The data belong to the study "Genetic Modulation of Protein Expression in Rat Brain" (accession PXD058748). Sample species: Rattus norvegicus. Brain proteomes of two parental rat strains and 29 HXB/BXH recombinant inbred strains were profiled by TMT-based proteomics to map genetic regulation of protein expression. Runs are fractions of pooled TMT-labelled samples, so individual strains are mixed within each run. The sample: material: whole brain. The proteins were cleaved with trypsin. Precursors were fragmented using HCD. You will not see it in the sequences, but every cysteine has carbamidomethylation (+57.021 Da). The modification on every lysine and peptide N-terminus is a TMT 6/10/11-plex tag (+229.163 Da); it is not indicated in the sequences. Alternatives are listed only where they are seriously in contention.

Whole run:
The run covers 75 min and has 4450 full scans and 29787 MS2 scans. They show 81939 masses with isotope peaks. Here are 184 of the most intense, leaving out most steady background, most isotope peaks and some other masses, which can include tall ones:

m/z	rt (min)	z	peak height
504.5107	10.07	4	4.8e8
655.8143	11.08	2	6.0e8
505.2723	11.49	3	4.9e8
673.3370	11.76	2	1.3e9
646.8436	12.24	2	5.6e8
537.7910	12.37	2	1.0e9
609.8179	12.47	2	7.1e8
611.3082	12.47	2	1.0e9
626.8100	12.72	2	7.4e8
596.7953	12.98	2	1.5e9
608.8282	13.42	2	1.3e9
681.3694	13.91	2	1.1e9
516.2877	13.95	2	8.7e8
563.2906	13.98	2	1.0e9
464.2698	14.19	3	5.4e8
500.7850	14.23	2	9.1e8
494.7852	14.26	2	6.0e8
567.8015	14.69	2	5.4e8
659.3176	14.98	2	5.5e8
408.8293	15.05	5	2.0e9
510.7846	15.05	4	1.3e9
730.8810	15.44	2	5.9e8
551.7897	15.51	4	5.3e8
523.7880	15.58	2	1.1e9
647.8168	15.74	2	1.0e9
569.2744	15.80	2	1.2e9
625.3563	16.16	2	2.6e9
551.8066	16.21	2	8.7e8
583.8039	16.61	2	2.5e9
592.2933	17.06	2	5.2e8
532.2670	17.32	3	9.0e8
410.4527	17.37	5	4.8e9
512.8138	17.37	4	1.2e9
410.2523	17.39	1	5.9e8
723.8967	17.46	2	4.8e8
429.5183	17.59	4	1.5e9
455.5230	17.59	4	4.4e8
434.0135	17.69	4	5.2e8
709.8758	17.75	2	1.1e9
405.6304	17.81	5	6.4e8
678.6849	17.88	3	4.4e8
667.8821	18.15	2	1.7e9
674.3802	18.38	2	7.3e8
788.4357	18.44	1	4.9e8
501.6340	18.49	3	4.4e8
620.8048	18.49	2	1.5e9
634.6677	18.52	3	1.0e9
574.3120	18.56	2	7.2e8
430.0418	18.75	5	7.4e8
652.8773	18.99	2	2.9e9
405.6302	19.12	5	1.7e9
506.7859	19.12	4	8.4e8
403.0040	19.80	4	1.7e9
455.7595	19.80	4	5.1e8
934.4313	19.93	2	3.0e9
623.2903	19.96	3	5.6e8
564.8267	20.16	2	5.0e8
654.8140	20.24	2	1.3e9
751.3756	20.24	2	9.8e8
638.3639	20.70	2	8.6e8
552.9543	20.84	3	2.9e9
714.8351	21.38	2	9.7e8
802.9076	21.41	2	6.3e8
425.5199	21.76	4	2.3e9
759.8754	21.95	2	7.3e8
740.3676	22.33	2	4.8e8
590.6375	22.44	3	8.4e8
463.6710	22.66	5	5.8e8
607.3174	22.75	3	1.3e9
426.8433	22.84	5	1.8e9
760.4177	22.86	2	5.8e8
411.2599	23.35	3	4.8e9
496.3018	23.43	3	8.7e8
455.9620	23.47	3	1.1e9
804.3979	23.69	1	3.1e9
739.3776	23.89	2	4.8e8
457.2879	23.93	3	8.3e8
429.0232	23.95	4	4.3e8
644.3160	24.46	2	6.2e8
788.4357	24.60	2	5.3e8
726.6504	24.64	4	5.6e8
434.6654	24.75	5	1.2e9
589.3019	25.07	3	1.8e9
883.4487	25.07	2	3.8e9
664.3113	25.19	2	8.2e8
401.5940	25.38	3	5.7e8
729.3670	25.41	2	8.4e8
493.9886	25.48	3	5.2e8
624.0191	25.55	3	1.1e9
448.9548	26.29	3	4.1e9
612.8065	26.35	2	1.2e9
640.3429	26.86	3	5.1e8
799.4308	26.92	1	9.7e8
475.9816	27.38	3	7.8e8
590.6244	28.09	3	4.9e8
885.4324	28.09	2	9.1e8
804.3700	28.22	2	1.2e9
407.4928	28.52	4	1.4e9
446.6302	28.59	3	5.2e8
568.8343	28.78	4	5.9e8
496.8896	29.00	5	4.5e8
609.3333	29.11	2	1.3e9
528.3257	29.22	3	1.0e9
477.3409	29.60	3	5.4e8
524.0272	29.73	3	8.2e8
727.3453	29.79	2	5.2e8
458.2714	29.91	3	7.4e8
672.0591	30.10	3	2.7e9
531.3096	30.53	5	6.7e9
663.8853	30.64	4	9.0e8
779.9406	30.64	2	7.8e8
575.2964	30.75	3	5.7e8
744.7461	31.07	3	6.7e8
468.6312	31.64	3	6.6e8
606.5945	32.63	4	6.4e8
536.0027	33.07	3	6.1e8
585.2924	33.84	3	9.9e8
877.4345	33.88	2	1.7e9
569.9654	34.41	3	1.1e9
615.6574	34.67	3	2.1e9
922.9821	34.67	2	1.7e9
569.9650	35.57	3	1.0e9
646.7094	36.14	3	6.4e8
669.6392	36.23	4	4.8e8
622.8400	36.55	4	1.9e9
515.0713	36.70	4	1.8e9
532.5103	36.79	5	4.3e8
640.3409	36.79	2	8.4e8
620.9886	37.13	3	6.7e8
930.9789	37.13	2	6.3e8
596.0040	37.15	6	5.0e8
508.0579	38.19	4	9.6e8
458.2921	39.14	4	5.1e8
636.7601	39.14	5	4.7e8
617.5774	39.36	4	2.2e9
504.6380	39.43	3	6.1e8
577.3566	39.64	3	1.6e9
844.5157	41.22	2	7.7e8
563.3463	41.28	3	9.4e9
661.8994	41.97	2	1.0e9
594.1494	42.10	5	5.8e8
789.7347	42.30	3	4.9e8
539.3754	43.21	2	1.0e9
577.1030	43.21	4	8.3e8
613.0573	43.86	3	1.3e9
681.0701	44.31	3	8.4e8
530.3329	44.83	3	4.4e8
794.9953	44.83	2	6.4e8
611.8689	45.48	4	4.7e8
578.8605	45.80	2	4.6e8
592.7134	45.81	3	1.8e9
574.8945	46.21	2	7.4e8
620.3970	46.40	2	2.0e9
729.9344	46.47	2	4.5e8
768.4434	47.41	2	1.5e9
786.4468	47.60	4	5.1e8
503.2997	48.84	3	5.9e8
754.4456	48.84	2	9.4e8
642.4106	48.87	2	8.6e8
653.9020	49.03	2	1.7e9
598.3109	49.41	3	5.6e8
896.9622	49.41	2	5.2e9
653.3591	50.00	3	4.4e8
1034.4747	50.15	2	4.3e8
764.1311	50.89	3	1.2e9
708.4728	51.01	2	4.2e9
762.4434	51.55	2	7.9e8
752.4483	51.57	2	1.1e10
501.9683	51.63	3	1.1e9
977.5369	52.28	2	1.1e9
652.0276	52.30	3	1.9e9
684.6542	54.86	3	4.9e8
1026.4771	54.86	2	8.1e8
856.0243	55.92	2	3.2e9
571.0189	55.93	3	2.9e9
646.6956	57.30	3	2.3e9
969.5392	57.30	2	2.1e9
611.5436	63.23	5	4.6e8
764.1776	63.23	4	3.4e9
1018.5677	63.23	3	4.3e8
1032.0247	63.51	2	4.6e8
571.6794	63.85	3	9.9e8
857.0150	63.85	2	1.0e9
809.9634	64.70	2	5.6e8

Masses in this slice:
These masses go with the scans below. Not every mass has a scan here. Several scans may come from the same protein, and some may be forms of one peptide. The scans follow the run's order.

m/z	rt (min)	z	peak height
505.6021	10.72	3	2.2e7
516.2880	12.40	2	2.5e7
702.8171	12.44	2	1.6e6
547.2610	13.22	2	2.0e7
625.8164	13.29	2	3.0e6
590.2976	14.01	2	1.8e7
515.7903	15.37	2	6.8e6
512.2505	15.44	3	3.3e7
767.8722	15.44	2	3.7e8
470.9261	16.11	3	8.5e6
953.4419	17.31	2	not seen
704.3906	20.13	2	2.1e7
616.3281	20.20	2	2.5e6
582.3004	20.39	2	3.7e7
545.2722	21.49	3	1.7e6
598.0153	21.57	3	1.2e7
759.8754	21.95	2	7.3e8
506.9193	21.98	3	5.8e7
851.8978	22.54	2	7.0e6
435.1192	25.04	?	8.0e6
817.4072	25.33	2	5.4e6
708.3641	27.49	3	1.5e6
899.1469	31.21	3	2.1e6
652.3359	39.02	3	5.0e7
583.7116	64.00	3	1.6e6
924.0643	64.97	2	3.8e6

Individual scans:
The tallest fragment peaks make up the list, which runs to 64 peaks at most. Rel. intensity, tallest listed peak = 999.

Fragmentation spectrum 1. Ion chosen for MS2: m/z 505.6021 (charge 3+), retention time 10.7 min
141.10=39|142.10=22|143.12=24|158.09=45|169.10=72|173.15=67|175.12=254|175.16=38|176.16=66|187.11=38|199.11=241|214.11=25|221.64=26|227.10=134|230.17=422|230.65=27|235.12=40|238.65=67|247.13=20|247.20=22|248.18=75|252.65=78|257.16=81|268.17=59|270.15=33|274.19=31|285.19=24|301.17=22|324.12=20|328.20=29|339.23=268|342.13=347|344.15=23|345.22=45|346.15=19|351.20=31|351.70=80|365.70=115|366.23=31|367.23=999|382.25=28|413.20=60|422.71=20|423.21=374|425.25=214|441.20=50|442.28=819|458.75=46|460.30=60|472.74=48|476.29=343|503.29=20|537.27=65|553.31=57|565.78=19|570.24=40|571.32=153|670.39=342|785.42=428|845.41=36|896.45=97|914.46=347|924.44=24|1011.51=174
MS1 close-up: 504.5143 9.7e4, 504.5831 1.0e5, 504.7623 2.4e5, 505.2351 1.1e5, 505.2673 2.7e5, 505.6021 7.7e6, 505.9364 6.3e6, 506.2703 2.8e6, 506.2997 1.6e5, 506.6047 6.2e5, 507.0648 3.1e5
Match: HHPEDVEPAVR
Posterior probability: 99%
Protein: Aldo-keto reductase family 1 member A1 (Akr1a1, P51635)
Fragment assignments: 141.10 (int. PA-CO), 158.09 (y1-NH3), 169.10 (int. PA), 175.12 (y1), 199.11 (int. PE-CO), 221.64 (y4(2+)), 227.10 (int. PE), 230.17 (whole tag), 235.12 (int. HP), 252.65 (b2(2+)), 257.16 (y2-NH3), 268.17 (int. PAV), 274.19 (y2), 301.17 (b3(2+)), 324.12 (int. PED-H2O), 328.20 (y3-NH3), 339.23 (a1), 342.13 (int. PED), 344.15 (int. EDV), 345.22 (y3), 365.70 (b4(2+)), 367.23 (b1), 423.21 (b5(2+)), 425.25 (y4-NH3), 441.20 (int. PEDV), 442.28 (y4), 472.74 (b6(2+)), 476.29 (a2), 537.27 (b7(2+)), 553.31 (y5-H2O), 565.78 (y10-H2O(2+)), 570.24 (int. PEDVE), 571.32 (y5), 670.39 (y6), 785.42 (y7), 845.41 (b5), 896.45 (y8-H2O), 914.46 (y8), 1011.51 (y9)

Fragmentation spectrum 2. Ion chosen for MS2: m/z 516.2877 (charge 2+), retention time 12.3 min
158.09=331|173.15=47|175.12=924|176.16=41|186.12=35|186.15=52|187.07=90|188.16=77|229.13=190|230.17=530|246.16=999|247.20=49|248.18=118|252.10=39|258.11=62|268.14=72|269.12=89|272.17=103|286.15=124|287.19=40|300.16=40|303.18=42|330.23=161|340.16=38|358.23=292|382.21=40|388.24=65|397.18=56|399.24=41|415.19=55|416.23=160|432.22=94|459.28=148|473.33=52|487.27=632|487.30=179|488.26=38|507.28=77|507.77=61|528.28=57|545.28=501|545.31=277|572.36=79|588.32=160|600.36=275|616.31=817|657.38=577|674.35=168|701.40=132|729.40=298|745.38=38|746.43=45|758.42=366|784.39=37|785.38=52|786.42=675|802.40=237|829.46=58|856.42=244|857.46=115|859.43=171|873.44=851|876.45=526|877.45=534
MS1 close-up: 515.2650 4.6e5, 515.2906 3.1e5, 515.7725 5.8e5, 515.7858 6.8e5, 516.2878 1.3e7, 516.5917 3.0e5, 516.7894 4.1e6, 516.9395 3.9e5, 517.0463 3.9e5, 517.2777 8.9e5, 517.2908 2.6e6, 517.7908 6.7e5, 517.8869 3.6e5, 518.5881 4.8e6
Match: QELGEAR
Posterior probability: 99%
Protein: Prefoldin subunit 6 (ENSRNOG00000064882, A0A8I6GI92)
Fragment assignments: 158.09 (y1-NH3), 175.12 (y1), 187.07 (int. GE), 229.13 (y2-NH3), 230.17 (whole tag), 246.16 (y2), 258.11 (int. GEA), 300.16 (int. ELG), 330.23 (a1), 358.23 (b1), 415.19 (y4-NH3), 432.22 (y4), 459.28 (a2), 487.27 (b2), 507.28 (prec-H2O(2+)), 507.77 (prec-NH3(2+)), 528.28 (y5-NH3), 545.31 (y5), 572.36 (a3), 600.36 (b3), 657.38 (b4), 674.35 (y6), 758.42 (a5), 786.42 (b5), 829.46 (a6), 857.46 (b6)

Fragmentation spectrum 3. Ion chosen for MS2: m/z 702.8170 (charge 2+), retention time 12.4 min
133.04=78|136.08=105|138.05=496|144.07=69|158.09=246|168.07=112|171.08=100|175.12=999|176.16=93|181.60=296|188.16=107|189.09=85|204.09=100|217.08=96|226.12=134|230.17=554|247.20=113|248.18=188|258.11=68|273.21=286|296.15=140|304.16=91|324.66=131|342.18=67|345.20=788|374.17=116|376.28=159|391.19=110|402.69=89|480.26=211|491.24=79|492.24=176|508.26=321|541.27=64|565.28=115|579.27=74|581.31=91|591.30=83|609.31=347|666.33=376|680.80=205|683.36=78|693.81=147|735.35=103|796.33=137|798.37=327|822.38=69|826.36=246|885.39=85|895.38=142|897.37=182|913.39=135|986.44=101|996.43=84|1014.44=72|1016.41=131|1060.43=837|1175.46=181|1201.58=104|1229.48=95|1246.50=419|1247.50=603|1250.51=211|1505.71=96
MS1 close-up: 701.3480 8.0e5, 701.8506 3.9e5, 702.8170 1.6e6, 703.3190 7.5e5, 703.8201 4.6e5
Match: DYTGCSTSER
Posterior probability: 99%
Protein: Myelin protein zero-like protein 1 (Mpzl1, Q6AYT8)
Fragment assignments: 133.04 (imm C(cam)), 136.08 (imm Y), 158.09 (y1-NH3), 171.08 (int. ST-H2O), 175.12 (y1), 189.09 (int. ST), 217.08 (int. SE), 230.17 (whole tag), 304.16 (y2), 345.20 (b1), 374.17 (y3-NH3), 391.19 (y3), 480.26 (a2), 492.24 (y4), 508.26 (b2), 579.27 (y5), 581.31 (a3), 591.30 (b3-H2O), 609.31 (b3), 666.33 (b4), 693.81 (prec-H2O(2+)), 796.33 (y7), 798.37 (a5), 826.36 (b5), 885.39 (a6), 895.38 (b6-H2O), 897.37 (y8), 913.39 (b6), 986.44 (a7), 996.43 (b7-H2O), 1014.44 (b7), 1060.43 (y9)

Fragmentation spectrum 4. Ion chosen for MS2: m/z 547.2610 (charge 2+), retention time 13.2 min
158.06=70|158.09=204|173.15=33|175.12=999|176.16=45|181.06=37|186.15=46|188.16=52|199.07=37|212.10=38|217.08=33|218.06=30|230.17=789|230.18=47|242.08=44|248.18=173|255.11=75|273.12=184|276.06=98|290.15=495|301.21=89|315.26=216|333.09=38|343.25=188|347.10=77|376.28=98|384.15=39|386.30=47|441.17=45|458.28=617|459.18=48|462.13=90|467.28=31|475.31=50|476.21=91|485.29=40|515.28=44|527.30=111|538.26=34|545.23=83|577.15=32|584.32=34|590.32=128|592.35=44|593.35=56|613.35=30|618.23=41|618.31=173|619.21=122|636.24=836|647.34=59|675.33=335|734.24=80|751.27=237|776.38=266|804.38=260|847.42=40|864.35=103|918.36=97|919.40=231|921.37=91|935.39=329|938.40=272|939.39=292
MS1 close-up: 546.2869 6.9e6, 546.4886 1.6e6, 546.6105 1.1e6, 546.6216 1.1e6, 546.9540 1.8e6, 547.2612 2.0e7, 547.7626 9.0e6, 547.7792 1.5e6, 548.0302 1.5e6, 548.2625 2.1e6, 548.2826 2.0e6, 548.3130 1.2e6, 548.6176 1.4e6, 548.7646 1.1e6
Match: IDCGEDR
Posterior probability: 99%
Protein: ubiquitinyl hydrolase 1 (Usp32, A0ABK0LXJ2)
Fragment assignments: 158.09 (y1-NH3), 175.12 (y1), 218.06 (int. CG), 230.17 (whole tag), 273.12 (y2-NH3), 276.06 (int. DC), 290.15 (y2), 315.26 (a1), 333.09 (int. DCG), 343.25 (b1), 347.10 (int. CGE), 458.28 (b2), 459.18 (y4-NH3), 462.13 (int. DCGE), 476.21 (y4), 538.26 (prec-H2O(2+)), 590.32 (a3), 618.23 (y5-H2O), 618.31 (b3), 619.21 (y5-NH3), 636.24 (y5), 647.34 (a4), 675.33 (b4), 734.24 (y6-NH3), 751.27 (y6), 776.38 (a5), 804.38 (b5), 919.40 (b6)

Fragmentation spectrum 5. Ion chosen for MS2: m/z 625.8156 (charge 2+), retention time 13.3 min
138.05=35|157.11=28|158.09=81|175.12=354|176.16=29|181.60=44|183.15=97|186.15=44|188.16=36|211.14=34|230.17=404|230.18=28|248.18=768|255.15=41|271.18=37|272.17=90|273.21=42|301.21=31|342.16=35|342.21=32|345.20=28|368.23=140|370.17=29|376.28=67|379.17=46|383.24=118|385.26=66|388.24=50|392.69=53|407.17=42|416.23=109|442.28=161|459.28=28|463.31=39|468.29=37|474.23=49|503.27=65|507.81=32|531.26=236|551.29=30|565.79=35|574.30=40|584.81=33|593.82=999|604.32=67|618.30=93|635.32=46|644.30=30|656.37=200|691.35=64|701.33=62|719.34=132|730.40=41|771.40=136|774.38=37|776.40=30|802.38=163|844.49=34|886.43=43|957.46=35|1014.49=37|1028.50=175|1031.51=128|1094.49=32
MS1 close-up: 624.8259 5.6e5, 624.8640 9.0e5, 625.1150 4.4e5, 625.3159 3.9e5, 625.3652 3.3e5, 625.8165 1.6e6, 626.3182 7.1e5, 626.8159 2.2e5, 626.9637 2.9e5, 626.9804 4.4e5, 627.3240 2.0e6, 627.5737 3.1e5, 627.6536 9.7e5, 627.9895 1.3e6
Match: ADDSTM[+15.9949]PIR
Posterior probability: 99%
Protein: Heterochromatin protein 1-binding protein 3 (Hp1bp3, Q6P747)
Fragment assignments: 157.11 (y1-H2O), 158.09 (y1-NH3), 175.12 (y1), 230.17 (whole tag), 271.18 (y2-NH3), 273.21 (a1), 301.21 (b1), 368.23 (y3-NH3), 385.26 (y3), 388.24 (a2), 416.23 (b2), 468.29 (y4-CH4SO), 503.27 (a3), 531.26 (b3), 593.82 (prec-CH4SO(2+)), 618.30 (b4), 656.37 (y6-CH4SO), 691.35 (a5), 701.33 (b5-H2O), 719.34 (b5), 771.40 (y7-CH4SO), 802.38 (b6-CH4SO), 886.43 (y8-CH4SO)

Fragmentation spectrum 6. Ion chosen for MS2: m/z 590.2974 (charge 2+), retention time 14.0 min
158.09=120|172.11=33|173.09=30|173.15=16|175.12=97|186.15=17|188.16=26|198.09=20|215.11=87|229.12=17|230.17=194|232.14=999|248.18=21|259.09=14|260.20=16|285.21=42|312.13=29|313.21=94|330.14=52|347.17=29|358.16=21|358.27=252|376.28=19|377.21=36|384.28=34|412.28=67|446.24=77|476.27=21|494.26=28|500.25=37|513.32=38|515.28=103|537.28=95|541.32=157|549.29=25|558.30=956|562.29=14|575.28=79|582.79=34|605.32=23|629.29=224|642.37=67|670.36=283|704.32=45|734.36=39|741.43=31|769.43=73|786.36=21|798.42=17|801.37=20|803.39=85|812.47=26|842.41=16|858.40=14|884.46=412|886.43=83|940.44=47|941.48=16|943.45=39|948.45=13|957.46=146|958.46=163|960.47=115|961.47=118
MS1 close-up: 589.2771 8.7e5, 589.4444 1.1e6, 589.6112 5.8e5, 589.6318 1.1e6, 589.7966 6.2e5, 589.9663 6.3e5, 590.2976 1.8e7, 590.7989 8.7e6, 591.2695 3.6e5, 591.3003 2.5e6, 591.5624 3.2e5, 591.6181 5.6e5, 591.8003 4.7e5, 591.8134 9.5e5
Match: M[+15.9949]VEEVDGR
Posterior probability: 99%
Protein: protein-tyrosine-phosphatase (Ptprd, A0ABK0LD14)
Fragment assignments: 158.09 (y1-NH3), 175.12 (y1), 215.11 (y2-NH3), 230.17 (whole tag), 232.14 (y2), 330.14 (y3-NH3), 347.17 (y3), 358.16 (int. VEE), 377.21 (b1), 412.28 (b2-CH4SO), 446.24 (y4), 476.27 (b2), 541.32 (b3-CH4SO), 558.30 (prec-CH4SO(2+)), 575.28 (y5), 605.32 (b3), 670.36 (b4-CH4SO), 704.32 (y6), 734.36 (b4), 769.43 (b5-CH4SO), 786.36 (y7-NH3), 803.39 (y7), 884.46 (b6-CH4SO), 941.48 (b7-CH4SO), 948.45 (b6)

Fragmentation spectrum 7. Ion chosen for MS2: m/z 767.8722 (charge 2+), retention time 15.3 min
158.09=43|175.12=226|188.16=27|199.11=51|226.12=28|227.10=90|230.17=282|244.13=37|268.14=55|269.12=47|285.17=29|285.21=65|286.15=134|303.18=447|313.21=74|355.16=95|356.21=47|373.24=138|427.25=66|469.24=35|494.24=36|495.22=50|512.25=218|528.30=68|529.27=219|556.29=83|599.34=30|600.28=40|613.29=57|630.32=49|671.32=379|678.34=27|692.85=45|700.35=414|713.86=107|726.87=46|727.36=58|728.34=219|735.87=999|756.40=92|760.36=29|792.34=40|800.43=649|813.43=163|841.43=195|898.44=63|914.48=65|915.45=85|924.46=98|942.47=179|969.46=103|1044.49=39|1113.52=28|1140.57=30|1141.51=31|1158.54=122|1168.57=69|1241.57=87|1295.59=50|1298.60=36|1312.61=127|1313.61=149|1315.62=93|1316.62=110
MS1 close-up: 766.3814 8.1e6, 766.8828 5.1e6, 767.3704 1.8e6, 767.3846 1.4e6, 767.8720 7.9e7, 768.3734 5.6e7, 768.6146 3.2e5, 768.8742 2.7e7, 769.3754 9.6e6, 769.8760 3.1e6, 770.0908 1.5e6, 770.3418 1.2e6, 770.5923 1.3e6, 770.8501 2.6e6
Match: M[+15.9949]NEDGLTPEQR
Posterior probability: 99%
Protein: Visinin-like protein 1 (Vsnl1, P62762)
Fragment assignments: 158.09 (y1-NH3), 175.12 (y1), 230.17 (whole tag), 285.17 (y2-H2O), 286.15 (y2-NH3), 303.18 (y2), 355.16 (int. PEQ), 427.25 (b2-CH4SO), 512.25 (y4-NH3), 529.27 (y4), 556.29 (b3-CH4SO), 613.29 (y5-NH3), 630.32 (y5), 671.32 (b4-CH4SO), 728.34 (b5-CH4SO), 735.87 (prec-CH4SO(2+)), 792.34 (b5), 800.43 (y7), 841.43 (b6-CH4SO), 915.45 (y8), 942.47 (b7-CH4SO), 1044.49 (y9), 1141.51 (y10-NH3), 1158.54 (y10), 1168.57 (b9-CH4SO)

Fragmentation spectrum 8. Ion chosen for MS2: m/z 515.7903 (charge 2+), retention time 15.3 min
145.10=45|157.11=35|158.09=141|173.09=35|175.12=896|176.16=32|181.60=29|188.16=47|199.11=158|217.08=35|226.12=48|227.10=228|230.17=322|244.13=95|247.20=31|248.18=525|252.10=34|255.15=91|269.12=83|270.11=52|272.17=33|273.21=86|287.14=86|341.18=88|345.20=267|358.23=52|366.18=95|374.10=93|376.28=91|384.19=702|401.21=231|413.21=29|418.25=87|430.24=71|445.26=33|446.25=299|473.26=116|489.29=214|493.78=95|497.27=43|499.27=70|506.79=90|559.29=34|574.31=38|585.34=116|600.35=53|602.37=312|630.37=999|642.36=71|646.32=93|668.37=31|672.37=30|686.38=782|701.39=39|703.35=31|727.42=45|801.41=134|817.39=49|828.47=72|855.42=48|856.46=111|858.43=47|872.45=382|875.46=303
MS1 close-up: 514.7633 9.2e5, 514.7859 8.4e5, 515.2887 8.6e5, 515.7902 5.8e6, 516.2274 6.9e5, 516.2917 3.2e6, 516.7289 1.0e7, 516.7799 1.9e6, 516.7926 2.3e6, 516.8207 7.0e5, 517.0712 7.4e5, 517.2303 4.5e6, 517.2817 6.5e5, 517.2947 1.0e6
Match: DTALPER
Posterior probability: 50%
Runners-up: none of these, 50%
Protein: Cap binding complex dependent translation initiation factor (Ctif, D3ZD47), if the peptide is right
Fragment assignments: 145.10 (int. TA-CO), 157.11 (y1-H2O), 158.09 (y1-NH3), 173.09 (int. TA), 175.12 (y1), 199.11 (int. PE-CO), 227.10 (int. PE), 230.17 (whole tag), 287.14 (y2-NH3), 345.20 (b1), 384.19 (y3-NH3), 401.21 (y3), 418.25 (a2), 446.25 (b2), 489.29 (a3), 497.27 (y4-NH3), 499.27 (b3-H2O), 506.79 (prec-H2O(2+)), 585.34 (y5), 602.37 (a4), 630.37 (b4), 668.37 (y6-H2O), 686.38 (y6), 727.42 (b5), 828.47 (a6), 856.46 (b6)

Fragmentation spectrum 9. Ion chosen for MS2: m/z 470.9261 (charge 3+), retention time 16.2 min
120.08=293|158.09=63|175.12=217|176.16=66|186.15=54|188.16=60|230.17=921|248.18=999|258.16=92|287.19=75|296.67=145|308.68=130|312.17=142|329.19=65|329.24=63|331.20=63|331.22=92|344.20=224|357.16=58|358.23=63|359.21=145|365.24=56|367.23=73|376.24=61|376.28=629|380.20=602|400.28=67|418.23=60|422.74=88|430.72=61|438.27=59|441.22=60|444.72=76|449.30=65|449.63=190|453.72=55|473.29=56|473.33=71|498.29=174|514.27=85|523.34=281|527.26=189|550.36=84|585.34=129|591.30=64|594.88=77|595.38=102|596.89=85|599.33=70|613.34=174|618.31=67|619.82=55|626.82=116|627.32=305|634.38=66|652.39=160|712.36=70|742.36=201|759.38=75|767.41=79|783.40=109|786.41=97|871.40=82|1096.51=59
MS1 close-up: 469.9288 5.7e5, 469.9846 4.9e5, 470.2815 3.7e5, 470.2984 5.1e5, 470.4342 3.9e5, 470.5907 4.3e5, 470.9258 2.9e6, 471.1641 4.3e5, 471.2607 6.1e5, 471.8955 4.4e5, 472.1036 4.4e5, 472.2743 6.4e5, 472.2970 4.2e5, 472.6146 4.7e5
Match: EREDEFK
Posterior probability: 99%
Protein: Mitochondrial fission regulator 2 (Bclaf1, A0A0G2K1G0)
Fragment assignments: 120.08 (imm F), 230.17 (whole tag), 258.16 (b2(2+)), 331.22 (a1), 359.21 (b1), 376.28 (y1), 380.20 (b4(2+)), 444.72 (b5(2+)), 498.29 (b2-NH3), 523.34 (y2), 627.32 (b3-NH3), 634.38 (y3-H2O), 652.39 (y3), 742.36 (b4-NH3), 759.38 (b4), 767.41 (y4), 871.40 (b5-NH3)

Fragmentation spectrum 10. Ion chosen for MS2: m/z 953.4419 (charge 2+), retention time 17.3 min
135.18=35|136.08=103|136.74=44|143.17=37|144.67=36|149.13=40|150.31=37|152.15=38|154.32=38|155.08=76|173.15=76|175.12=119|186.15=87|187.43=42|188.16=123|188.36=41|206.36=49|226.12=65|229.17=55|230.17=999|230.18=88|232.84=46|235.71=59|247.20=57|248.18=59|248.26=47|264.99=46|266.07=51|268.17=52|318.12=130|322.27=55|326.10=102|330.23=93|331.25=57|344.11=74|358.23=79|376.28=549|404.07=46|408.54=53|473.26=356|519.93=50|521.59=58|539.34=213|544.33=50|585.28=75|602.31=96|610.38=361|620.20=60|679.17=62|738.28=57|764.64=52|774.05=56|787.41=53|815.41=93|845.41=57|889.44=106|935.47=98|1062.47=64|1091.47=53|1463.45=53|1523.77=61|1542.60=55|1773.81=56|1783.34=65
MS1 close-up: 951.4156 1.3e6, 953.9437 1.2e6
Match: QDVNECSQNPGLCR
Posterior probability: 90%
Protein: Neurogenic locus notch homolog protein 1 (Notch1, Q07008)
Fragment assignments: 175.12 (y1), 230.17 (whole tag), 318.12 (y2-NH3), 330.23 (a1), 358.23 (b1), 473.26 (b2), 544.33 (a3), 585.28 (y5-NH3), 602.31 (y5), 787.41 (a5), 815.41 (b5), 1062.47 (b7), 1091.47 (y9)

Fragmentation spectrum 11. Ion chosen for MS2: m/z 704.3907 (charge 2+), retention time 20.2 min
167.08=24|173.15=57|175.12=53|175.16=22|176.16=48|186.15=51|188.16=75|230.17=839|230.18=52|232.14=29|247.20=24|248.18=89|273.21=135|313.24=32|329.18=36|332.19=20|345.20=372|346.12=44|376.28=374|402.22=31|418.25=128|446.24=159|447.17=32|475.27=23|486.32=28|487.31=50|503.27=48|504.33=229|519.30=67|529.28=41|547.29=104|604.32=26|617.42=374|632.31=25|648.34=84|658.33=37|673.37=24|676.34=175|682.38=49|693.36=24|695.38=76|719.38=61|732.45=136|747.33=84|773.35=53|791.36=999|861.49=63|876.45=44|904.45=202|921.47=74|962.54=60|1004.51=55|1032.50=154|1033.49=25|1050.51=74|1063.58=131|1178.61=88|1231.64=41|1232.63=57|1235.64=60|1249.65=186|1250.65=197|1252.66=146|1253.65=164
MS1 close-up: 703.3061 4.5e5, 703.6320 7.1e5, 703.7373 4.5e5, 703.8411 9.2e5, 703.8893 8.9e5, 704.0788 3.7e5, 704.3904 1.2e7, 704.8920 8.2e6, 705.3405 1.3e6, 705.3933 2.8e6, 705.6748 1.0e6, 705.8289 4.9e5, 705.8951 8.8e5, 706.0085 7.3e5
Match: DTTEDLQK
Posterior probability: 99%
Protein: GOLD domain-containing protein (Tmed8, A0ABK0M1P8)
Fragment assignments: 230.17 (whole tag), 345.20 (b1), 346.12 (int. TED), 376.28 (y1), 418.25 (a2), 446.24 (b2), 447.17 (int. TTED), 486.32 (y2-H2O), 487.31 (y2-NH3), 504.33 (y2), 519.30 (a3), 529.28 (b3-H2O), 547.29 (b3), 617.42 (y3), 648.34 (a4), 658.33 (b4-H2O), 676.34 (b4), 695.38 (prec-H2O(2+)), 732.45 (y4), 773.35 (b5-H2O), 791.36 (b5), 861.49 (y5), 876.45 (a6), 904.45 (b6), 962.54 (y6), 1004.51 (a7), 1032.50 (b7), 1063.58 (y7)

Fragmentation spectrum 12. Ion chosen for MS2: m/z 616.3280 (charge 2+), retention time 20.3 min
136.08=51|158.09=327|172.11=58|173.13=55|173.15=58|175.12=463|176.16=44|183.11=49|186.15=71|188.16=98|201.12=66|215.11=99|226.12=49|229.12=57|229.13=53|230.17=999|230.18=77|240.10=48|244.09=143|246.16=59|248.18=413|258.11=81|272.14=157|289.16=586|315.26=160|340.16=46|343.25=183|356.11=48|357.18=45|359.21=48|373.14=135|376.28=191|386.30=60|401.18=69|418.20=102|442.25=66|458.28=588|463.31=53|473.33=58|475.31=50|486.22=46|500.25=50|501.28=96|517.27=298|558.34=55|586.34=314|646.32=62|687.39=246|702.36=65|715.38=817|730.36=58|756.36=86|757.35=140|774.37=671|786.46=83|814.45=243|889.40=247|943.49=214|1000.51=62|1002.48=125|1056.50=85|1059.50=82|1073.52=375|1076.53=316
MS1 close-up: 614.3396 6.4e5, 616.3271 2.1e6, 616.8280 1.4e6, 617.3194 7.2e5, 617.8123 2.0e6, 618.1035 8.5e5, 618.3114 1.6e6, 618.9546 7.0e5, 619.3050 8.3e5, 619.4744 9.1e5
Match: LDQEVEGGR
Posterior probability: 99%
Protein: Dedicator of cytokinesis 5 (Dock5, A0A8I5ZK89)
Fragment assignments: 158.09 (y1-NH3), 175.12 (y1), 201.12 (int. EV-CO), 215.11 (y2-NH3), 229.12 (int. EV), 230.17 (whole tag), 240.10 (int. QE-H2O), 244.09 (int. DQ), 258.11 (int. QE), 272.14 (y3-NH3), 289.16 (y3), 315.26 (a1), 343.25 (b1), 357.18 (int. QEV), 373.14 (int. DQE), 401.18 (y4-NH3), 418.20 (y4), 458.28 (b2), 486.22 (int. QEVE), 500.25 (y5-NH3), 517.27 (y5), 558.34 (a3), 586.34 (b3), 646.32 (y6), 687.39 (a4), 715.38 (b4), 756.36 (y7-H2O), 757.35 (y7-NH3), 774.37 (y7), 786.46 (a5), 814.45 (b5), 889.40 (y8), 943.49 (b6), 1000.51 (b7)

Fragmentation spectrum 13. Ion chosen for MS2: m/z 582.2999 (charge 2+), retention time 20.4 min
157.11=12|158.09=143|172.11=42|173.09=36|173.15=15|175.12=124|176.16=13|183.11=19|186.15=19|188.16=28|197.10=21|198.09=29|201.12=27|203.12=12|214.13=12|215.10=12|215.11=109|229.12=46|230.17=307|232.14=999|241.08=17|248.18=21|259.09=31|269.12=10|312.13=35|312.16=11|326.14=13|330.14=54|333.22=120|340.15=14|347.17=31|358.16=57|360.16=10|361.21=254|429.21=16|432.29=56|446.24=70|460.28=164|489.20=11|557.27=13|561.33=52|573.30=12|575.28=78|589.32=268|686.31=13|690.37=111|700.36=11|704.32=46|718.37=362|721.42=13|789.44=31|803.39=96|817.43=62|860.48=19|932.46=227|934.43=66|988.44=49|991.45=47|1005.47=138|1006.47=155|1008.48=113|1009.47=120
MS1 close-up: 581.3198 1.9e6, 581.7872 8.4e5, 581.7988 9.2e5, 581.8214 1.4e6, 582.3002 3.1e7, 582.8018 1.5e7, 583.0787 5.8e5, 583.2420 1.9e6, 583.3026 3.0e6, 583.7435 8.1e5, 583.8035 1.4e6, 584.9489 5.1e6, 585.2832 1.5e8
Compared with scan 6, this peptide measures about 16.00 Da lighter. Recurring here: scan 6's y1, y2, y3, y4, y5, y6 and y7. Shifted by that mass: scan 6's b1 to 361.21, b2 to 460.28, b3 to 589.32, b4 to 718.37, b6 to 932.46.
Match: MVEEVDGR
Posterior probability: 99%
Protein: protein-tyrosine-phosphatase (Ptprd, A0ABK0LD14)
Fragment assignments: 157.11 (y1-H2O), 158.09 (y1-NH3), 175.12 (y1), 201.12 (int. VE-CO), 214.13 (y2-H2O), 215.10 (int. VD), 215.11 (y2-NH3), 229.12 (int. VE), 230.17 (whole tag), 232.14 (y2), 241.08 (int. EE-H2O), 259.09 (int. EE), 330.14 (y3-NH3), 333.22 (a1), 340.15 (int. VEE-H2O), 347.17 (y3), 358.16 (int. VEE), 361.21 (b1), 429.21 (y4-NH3), 432.29 (a2), 446.24 (y4), 460.28 (b2), 557.27 (y5-H2O), 561.33 (a3), 573.30 (prec-H2O(2+)), 575.28 (y5), 589.32 (b3), 686.31 (y6-H2O), 690.37 (a4), 700.36 (b4-H2O), 704.32 (y6), 718.37 (b4), 789.44 (a5), 803.39 (y7), 817.43 (b5), 932.46 (b6)

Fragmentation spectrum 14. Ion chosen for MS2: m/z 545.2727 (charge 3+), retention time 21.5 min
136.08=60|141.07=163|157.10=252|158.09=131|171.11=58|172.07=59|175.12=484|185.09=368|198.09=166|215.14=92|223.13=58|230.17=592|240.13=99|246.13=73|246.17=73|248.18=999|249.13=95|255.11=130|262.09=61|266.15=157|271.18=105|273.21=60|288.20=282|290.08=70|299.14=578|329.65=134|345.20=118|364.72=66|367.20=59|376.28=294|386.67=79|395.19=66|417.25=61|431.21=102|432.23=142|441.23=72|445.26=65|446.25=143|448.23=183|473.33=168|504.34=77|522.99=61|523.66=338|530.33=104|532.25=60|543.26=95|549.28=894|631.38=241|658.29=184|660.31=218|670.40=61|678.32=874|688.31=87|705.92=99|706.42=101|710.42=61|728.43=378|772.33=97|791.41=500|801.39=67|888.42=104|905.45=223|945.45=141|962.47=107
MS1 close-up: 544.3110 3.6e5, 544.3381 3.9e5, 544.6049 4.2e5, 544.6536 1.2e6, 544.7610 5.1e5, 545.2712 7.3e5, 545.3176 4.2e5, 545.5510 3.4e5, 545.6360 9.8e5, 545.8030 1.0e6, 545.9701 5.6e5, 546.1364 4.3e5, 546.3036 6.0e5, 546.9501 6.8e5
Match: DM[+15.9949]NDNAPTIEIR
Posterior probability: 99%
Protein: Protocadherin 1 (Pcdh1, A0A8I5XVV3)
Fragment assignments: 158.09 (y1-NH3), 175.12 (y1), 230.17 (whole tag), 271.18 (y2-NH3), 288.20 (y2), 345.20 (b1), 364.72 (y6(2+)), 417.25 (y3), 530.33 (y4), 631.38 (y5), 710.42 (y6-H2O), 728.43 (y6)

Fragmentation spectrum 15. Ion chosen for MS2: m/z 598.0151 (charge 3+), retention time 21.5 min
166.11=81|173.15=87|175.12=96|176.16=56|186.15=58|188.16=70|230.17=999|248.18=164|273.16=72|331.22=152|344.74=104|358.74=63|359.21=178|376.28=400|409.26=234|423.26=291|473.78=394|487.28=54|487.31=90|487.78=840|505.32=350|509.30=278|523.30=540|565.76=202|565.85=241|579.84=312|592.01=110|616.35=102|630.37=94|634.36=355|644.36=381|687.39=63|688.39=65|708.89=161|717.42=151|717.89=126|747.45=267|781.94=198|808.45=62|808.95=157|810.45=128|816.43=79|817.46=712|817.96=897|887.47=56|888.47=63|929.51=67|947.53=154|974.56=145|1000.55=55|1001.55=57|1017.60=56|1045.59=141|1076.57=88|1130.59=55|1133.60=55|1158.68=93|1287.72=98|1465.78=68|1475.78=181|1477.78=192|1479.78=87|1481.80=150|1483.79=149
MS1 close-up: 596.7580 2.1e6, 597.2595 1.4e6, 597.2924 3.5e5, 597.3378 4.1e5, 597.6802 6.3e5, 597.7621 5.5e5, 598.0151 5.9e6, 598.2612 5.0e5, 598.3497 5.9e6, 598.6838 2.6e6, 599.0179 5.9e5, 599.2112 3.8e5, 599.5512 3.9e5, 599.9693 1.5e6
Match: EKEEALEEK
Posterior probability: 99%
Protein: Diacylglycerol kinase iota (Dgki, F1MAB7)
Fragment assignments: 230.17 (whole tag), 331.22 (a1), 358.74 (b2(2+)), 359.21 (b1), 376.28 (y1), 423.26 (b3(2+)), 487.31 (y2-H2O), 487.78 (b4(2+)), 505.32 (y2), 523.30 (b5(2+)), 579.84 (b6(2+)), 592.01 (prec-H2O(3+)), 616.35 (y3-H2O), 634.36 (y3), 644.36 (b7(2+)), 687.39 (int. KEEA), 708.89 (b8(2+)), 717.42 (y8(2+)), 747.45 (y4), 929.51 (y6-H2O), 947.53 (y6), 974.56 (b4), 1017.60 (a5), 1045.59 (b5), 1076.57 (y7), 1158.68 (b6), 1287.72 (b7)

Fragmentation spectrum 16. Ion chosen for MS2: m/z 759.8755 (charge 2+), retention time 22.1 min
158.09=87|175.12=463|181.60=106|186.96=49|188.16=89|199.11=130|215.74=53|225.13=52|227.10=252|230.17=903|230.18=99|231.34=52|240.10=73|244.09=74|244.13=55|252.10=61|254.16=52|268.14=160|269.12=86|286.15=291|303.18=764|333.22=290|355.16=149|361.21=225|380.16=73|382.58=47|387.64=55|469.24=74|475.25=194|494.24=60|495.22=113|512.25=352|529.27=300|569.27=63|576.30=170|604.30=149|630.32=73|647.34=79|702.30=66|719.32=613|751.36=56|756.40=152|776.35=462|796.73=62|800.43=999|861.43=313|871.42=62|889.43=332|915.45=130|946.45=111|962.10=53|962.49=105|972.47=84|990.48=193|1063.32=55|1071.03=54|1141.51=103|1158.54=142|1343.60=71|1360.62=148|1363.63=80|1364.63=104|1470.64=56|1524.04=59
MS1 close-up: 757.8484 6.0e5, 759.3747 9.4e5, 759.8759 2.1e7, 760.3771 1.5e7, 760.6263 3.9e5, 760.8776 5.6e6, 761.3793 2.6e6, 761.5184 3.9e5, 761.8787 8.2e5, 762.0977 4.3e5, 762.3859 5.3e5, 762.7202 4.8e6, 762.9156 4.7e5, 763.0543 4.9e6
Relative to scan 7, the neutral mass is about 15.99 Da lighter. The peaks in common include that scan's y1, y2, y4, y5, y7, y8 and y10. Moved by the same mass: scan 7's b5 to 776.35.
Match: MNEDGLTPEQR
Posterior probability: 99%
Protein: Visinin-like protein 1 (Vsnl1, P62762)
Fragment assignments: 158.09 (y1-NH3), 175.12 (y1), 199.11 (int. TP), 227.10 (int. PE), 230.17 (whole tag), 244.09 (int. NE), 286.15 (y2-NH3), 303.18 (y2), 333.22 (a1), 355.16 (int. PEQ), 361.21 (b1), 475.25 (b2), 512.25 (y4-NH3), 529.27 (y4), 576.30 (a3), 604.30 (b3), 630.32 (y5), 702.30 (b4-NH3), 719.32 (b4), 751.36 (prec-NH3(2+)), 776.35 (b5), 800.43 (y7), 861.43 (a6), 871.42 (b6-H2O), 889.43 (b6), 915.45 (y8), 962.49 (a7), 972.47 (b7-H2O), 990.48 (b7), 1141.51 (y10-NH3), 1158.54 (y10)

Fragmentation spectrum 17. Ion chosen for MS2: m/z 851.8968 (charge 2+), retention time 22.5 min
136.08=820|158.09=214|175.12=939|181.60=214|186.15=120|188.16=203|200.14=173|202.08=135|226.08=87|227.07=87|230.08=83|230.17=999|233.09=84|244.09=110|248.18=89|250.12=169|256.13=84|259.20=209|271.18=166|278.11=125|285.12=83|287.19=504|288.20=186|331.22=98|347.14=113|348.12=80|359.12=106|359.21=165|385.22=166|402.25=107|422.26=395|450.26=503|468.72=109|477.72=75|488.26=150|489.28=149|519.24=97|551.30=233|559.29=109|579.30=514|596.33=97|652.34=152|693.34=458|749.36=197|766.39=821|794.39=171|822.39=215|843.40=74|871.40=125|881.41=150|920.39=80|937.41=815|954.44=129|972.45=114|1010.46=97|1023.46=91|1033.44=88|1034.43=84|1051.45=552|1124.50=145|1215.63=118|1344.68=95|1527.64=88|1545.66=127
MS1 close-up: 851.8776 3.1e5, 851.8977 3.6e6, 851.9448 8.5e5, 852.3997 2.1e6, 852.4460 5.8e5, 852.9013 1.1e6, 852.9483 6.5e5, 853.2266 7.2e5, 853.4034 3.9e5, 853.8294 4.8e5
Match: GYENEDNYSNIR
Posterior probability: 99%
Protein: Phosphatidylinositol-3,5-bisphosphate 3-phosphatase MTMR6 (Mtmr6, A0A0G2JXT6)
Fragment assignments: 136.08 (imm Y), 158.09 (y1-NH3), 175.12 (y1), 202.08 (int. SN), 226.08 (int. EN-H2O), 230.08 (int. DN), 230.17 (whole tag), 244.09 (int. EN), 250.12 (int. NY-CO), 259.20 (a1), 271.18 (y2-NH3), 278.11 (int. NY), 287.19 (b1), 288.20 (y2), 359.12 (int. NED), 385.22 (y3-NH3), 402.25 (y3), 422.26 (a2), 450.26 (b2), 489.28 (y4), 551.30 (a3), 579.30 (b3), 652.34 (y5), 693.34 (b4), 749.36 (y6-NH3), 766.39 (y6), 794.39 (a5), 822.39 (b5), 881.41 (y7), 920.39 (b6-NH3), 937.41 (b6), 1010.46 (y8), 1023.46 (a7), 1033.44 (b7-H2O), 1034.43 (b7-NH3), 1051.45 (b7), 1124.50 (y9)

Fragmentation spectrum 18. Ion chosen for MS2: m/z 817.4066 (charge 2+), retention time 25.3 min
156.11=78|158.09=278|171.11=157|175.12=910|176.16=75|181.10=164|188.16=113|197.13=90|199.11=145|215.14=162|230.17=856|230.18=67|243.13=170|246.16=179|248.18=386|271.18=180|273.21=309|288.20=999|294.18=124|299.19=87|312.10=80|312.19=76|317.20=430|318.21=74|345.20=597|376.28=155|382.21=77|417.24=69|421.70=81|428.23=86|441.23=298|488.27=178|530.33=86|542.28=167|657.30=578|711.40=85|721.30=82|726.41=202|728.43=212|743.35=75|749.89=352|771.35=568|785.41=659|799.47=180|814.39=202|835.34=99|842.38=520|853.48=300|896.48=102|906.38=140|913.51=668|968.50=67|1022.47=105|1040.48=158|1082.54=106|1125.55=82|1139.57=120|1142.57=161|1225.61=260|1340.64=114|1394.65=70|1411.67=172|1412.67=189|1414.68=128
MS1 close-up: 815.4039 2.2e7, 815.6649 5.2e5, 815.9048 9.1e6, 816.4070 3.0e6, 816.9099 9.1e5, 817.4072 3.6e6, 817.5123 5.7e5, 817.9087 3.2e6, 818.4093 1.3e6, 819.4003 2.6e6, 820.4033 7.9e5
The same neutral mass as scan 14, at another charge, but 4 min later. Recurring here: that scan's b1, y1, y2, y3, y4 and y6.
Match: DM[+15.9949]NDNAPTIEIR
Posterior probability: 99%
Protein: Protocadherin 1 (Pcdh1, A0A8I5XVV3)
Fragment assignments: 158.09 (y1-NH3), 175.12 (y1), 230.17 (whole tag), 271.18 (y2-NH3), 288.20 (y2), 294.18 (int. PTI-H2O), 312.19 (int. PTI), 317.20 (a1), 345.20 (b1), 417.24 (y3), 428.23 (b2-CH4SO), 441.23 (int. PTIE), 530.33 (y4), 542.28 (b3-CH4SO), 657.30 (b4-CH4SO), 711.40 (y6-NH3), 721.30 (b4), 728.43 (y6), 771.35 (b5-CH4SO), 785.41 (prec-CH4SO(2+)), 799.47 (y7), 835.34 (b5), 842.38 (b6-CH4SO), 896.48 (y8-NH3), 906.38 (b6), 913.51 (y8), 1040.48 (b8-CH4SO), 1125.55 (y10-NH3), 1142.57 (y10), 1225.61 (y11-CH4SO)

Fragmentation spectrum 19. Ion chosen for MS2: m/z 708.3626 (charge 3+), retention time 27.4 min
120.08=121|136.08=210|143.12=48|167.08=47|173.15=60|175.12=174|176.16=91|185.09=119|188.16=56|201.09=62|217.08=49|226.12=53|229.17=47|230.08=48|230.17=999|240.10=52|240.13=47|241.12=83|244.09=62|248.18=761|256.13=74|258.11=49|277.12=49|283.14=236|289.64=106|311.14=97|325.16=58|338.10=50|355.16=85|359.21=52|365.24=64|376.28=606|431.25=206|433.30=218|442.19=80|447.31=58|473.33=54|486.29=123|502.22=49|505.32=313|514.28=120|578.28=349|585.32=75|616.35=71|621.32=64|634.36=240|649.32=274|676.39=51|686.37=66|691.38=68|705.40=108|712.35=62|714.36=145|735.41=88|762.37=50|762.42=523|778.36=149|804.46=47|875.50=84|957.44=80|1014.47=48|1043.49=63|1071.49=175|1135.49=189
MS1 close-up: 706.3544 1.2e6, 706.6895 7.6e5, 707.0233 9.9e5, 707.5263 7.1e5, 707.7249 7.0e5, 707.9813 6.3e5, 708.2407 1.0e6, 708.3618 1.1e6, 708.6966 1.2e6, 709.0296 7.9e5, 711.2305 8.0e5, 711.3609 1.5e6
Match: GSGM[+15.9949]AEQDGGLIGAEEK
Posterior probability: 99%
Protein: Amyloid beta precursor like protein 2 (Aplp2, P15943)
Fragment assignments: 230.08 (int. DGG), 230.17 (whole tag), 240.10 (int. GAE-H2O), 258.11 (int. GAE), 376.28 (y1), 431.25 (b3), 486.29 (y7-NH3(2+)), 505.32 (y2), 514.28 (b4-CH4SO), 578.28 (b4), 585.32 (b5-CH4SO), 616.35 (y3-H2O), 621.32 (a5), 634.36 (y3), 649.32 (b5), 705.40 (y4), 714.36 (b6-CH4SO), 762.42 (y5), 778.36 (b6), 875.50 (y6), 957.44 (b8-CH4SO), 1014.47 (b9-CH4SO), 1071.49 (b10-CH4SO), 1135.49 (b10)

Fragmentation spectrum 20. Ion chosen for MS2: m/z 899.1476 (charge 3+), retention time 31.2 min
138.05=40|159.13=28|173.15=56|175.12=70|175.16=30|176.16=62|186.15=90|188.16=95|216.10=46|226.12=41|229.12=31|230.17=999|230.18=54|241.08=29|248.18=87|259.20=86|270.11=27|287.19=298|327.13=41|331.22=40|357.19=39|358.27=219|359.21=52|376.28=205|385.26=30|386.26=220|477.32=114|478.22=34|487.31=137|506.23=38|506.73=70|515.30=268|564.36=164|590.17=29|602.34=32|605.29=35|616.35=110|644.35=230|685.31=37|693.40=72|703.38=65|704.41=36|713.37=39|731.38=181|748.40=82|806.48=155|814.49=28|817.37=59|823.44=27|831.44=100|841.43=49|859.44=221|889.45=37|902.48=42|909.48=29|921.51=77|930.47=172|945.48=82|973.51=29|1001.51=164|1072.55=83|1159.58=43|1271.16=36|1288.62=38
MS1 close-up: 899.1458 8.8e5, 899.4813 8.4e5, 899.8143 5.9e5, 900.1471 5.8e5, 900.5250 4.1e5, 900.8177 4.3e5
Match: GVEESQAAASEKEDLESTK
Posterior probability: 99%
Protein: GOLD domain-containing protein (Tmed8, A0ABK0M1P8)
Fragment assignments: 216.10 (int. SQ), 229.12 (int. VE), 230.17 (whole tag), 259.20 (a1), 287.19 (b1), 358.27 (a2), 376.28 (y1), 386.26 (b2), 477.32 (y2), 487.31 (a3), 515.30 (b3), 564.36 (y3), 602.34 (int. KED), 616.35 (a4), 644.35 (b4), 693.40 (y4), 703.38 (a5), 704.41 (y8(2+)), 713.37 (b5-H2O), 731.38 (b5), 806.48 (y5), 823.44 (b12(2+)), 831.44 (a6), 841.43 (b6-H2O), 859.44 (b6), 902.48 (a7), 921.51 (y6), 930.47 (b7), 945.48 (b14(2+)), 973.51 (a8), 1001.51 (b8), 1072.55 (b9), 1159.58 (b10), 1288.62 (b11)

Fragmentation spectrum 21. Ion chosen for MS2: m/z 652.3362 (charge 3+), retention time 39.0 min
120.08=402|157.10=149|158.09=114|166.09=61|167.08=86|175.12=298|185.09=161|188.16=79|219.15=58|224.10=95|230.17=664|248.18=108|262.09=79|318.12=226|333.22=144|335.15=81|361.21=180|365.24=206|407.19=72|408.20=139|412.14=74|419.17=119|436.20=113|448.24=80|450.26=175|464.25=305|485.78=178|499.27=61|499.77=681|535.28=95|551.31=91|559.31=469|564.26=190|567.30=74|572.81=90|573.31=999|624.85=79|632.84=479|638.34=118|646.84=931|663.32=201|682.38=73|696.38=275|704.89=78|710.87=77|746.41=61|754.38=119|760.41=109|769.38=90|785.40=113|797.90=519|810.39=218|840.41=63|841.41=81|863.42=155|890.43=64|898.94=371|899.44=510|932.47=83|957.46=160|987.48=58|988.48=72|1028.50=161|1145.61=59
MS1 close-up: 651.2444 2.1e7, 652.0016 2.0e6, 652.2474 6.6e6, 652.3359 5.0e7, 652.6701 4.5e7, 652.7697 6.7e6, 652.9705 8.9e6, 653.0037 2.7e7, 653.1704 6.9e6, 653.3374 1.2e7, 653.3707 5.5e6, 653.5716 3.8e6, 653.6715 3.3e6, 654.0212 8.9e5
Match: M[+15.9949]ASQWQGM[+15.9949]RTSVRR
Posterior probability: 30%
Runners-up: none of these, 70%
Protein: PICALM interacting mitotic regulator like 1 (Pimreg, F7EXP2), if the peptide is right
Fragment assignments: 158.09 (y1-NH3), 175.12 (y1), 230.17 (whole tag), 448.24 (b2), 535.28 (b3), 646.84 (y10(2+)), 710.87 (y11(2+)), 754.38 (y12(2+))

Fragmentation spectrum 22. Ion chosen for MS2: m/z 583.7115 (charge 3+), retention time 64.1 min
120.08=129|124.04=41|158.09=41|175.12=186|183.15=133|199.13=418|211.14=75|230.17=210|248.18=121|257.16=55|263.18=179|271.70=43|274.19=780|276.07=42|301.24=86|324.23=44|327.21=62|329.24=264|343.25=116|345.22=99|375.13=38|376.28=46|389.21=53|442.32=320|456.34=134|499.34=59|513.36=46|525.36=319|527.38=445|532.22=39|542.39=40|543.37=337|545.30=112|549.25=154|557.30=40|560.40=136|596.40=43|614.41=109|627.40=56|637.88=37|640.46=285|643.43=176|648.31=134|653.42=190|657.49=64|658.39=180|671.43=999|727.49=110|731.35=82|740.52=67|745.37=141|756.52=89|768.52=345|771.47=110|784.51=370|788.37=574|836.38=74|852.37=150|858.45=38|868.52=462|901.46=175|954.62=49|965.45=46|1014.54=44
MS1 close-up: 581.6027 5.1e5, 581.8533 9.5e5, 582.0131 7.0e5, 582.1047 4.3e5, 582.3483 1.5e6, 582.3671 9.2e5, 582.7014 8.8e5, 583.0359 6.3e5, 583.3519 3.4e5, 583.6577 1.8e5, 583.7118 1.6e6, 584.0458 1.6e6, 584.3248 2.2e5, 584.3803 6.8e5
Match: LIALQIPLLAEGIR
Posterior probability: 99%
Protein: Dedicator of cytokinesis 5 (Dock5, A0A8I5ZK89)
Fragment assignments: 158.09 (y1-NH3), 175.12 (y1), 230.17 (whole tag), 324.23 (int. IPL), 327.21 (y3-H2O), 343.25 (b1), 345.22 (y3), 456.34 (b2), 527.38 (b3), 545.30 (y5), 640.46 (b4), 658.39 (y6), 740.52 (a5), 768.52 (b5), 771.47 (y7), 868.52 (y8)

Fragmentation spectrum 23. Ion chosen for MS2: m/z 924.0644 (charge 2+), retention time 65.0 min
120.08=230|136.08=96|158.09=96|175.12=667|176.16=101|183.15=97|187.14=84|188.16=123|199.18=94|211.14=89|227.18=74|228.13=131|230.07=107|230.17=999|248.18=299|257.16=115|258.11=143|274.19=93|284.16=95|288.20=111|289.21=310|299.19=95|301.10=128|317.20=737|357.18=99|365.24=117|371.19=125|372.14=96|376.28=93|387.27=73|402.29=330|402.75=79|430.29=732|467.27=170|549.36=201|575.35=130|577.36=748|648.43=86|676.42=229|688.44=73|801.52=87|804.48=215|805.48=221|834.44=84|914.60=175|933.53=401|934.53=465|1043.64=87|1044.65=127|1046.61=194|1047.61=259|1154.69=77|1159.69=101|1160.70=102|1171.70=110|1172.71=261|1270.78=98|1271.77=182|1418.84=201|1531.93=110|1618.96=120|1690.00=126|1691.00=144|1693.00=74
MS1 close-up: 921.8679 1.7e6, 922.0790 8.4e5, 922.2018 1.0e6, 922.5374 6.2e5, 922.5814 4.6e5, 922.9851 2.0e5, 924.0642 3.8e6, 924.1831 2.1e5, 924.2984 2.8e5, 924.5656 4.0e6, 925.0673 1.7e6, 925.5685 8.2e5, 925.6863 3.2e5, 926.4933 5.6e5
Match: SLFVQELLLSTLVR
Posterior probability: 99%
Protein: E3 ubiquitin-protein ligase KCMF1 (Kcmf1, A0A0G2JX46)
Fragment assignments: 120.08 (imm F), 158.09 (y1-NH3), 175.12 (y1), 199.18 (int. LL-CO), 227.18 (int. LL), 228.13 (int. VQ), 230.17 (whole tag), 257.16 (y2-NH3), 258.11 (int. QE), 274.19 (y2), 289.21 (a1), 317.20 (b1), 357.18 (int. VQE), 371.19 (int. QEL), 387.27 (y3), 402.29 (a2), 430.29 (b2), 549.36 (a3), 575.35 (y5), 577.36 (b3), 648.43 (a4), 676.42 (b4), 688.44 (y6), 801.52 (y7), 804.48 (b5), 805.48 (b5+i), 914.60 (y8), 933.53 (b6), 934.53 (b6+i), 1043.64 (y9), 1046.61 (b7), 1154.69 (y10-NH3), 1159.69 (b8), 1160.70 (b8+i), 1171.70 (y10), 1270.78 (y11)

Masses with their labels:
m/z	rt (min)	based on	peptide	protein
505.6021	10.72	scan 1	HHPEDVEPAVR	Akr1a1
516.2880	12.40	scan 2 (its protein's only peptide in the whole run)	QELGEAR	Prefoldin subunit 6 (A0A8I6GI92) (rests on one peptide)
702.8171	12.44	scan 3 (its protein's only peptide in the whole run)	DYTGCSTSER	Mpzl1 (rests on one peptide)
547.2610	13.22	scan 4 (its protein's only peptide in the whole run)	IDCGEDR	Usp32 (rests on one peptide)
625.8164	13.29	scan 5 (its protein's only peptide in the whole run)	ADDSTM[+15.9949]PIR	Hp1bp3 (rests on one peptide)
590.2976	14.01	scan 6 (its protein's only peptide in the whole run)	M[+15.9949]VEEVDGR	Ptprd (rests on one peptide)
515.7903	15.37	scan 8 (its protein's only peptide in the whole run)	DTALPER (uncertain)	Ctif, if the peptide is right (rests on one peptide)
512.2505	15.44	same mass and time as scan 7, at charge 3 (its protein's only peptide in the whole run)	M[+15.9949]NEDGLTPEQR	Vsnl1 (rests on one peptide)
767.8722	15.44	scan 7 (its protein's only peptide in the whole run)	M[+15.9949]NEDGLTPEQR	Vsnl1 (rests on one peptide)
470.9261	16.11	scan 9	EREDEFK	Bclaf1
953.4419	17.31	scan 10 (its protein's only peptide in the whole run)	QDVNECSQNPGLCR	Notch1 (rests on one peptide)
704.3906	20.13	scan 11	DTTEDLQK	Tmed8
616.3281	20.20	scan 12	LDQEVEGGR	Dock5
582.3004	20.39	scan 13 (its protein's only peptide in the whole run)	MVEEVDGR	Ptprd (rests on one peptide)
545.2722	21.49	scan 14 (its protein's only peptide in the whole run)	DM[+15.9949]NDNAPTIEIR	Pcdh1 (rests on one peptide)
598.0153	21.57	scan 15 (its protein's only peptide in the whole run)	EKEEALEEK	Dgki (rests on one peptide)
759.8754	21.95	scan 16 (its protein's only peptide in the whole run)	MNEDGLTPEQR	Vsnl1 (rests on one peptide)
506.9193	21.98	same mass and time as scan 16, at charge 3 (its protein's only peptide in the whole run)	MNEDGLTPEQR	Vsnl1 (rests on one peptide)
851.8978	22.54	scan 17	GYENEDNYSNIR	Mtmr6
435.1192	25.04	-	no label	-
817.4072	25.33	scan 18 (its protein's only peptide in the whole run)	DM[+15.9949]NDNAPTIEIR	Pcdh1 (rests on one peptide)
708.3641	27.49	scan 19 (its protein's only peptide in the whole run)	GSGM[+15.9949]AEQDGGLIGAEEK	Aplp2 (rests on one peptide)
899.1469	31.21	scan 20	GVEESQAAASEKEDLESTK	Tmed8
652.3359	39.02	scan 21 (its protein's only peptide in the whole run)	M[+15.9949]ASQWQGM[+15.9949]RTSVRR (only a guess)	Pimreg, if the peptide is right (rests on one peptide)
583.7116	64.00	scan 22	LIALQIPLLAEGIR	Dock5
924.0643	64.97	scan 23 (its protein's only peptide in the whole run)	SLFVQELLLSTLVR	Kcmf1 (rests on one peptide)

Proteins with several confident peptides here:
- Scans 11 and 20: 2 peptides of GOLD domain-containing protein (Tmed8, A0ABK0M1P8). These scans cover residues 30-48 and 77-84 of its 326 residues.
- Scans 12 and 22: 2 peptides of Dedicator of cytokinesis 5 (Dock5, A0A8I5ZK89). These scans cover residues 1155-1163 and 1592-1605 of its 1868 residues.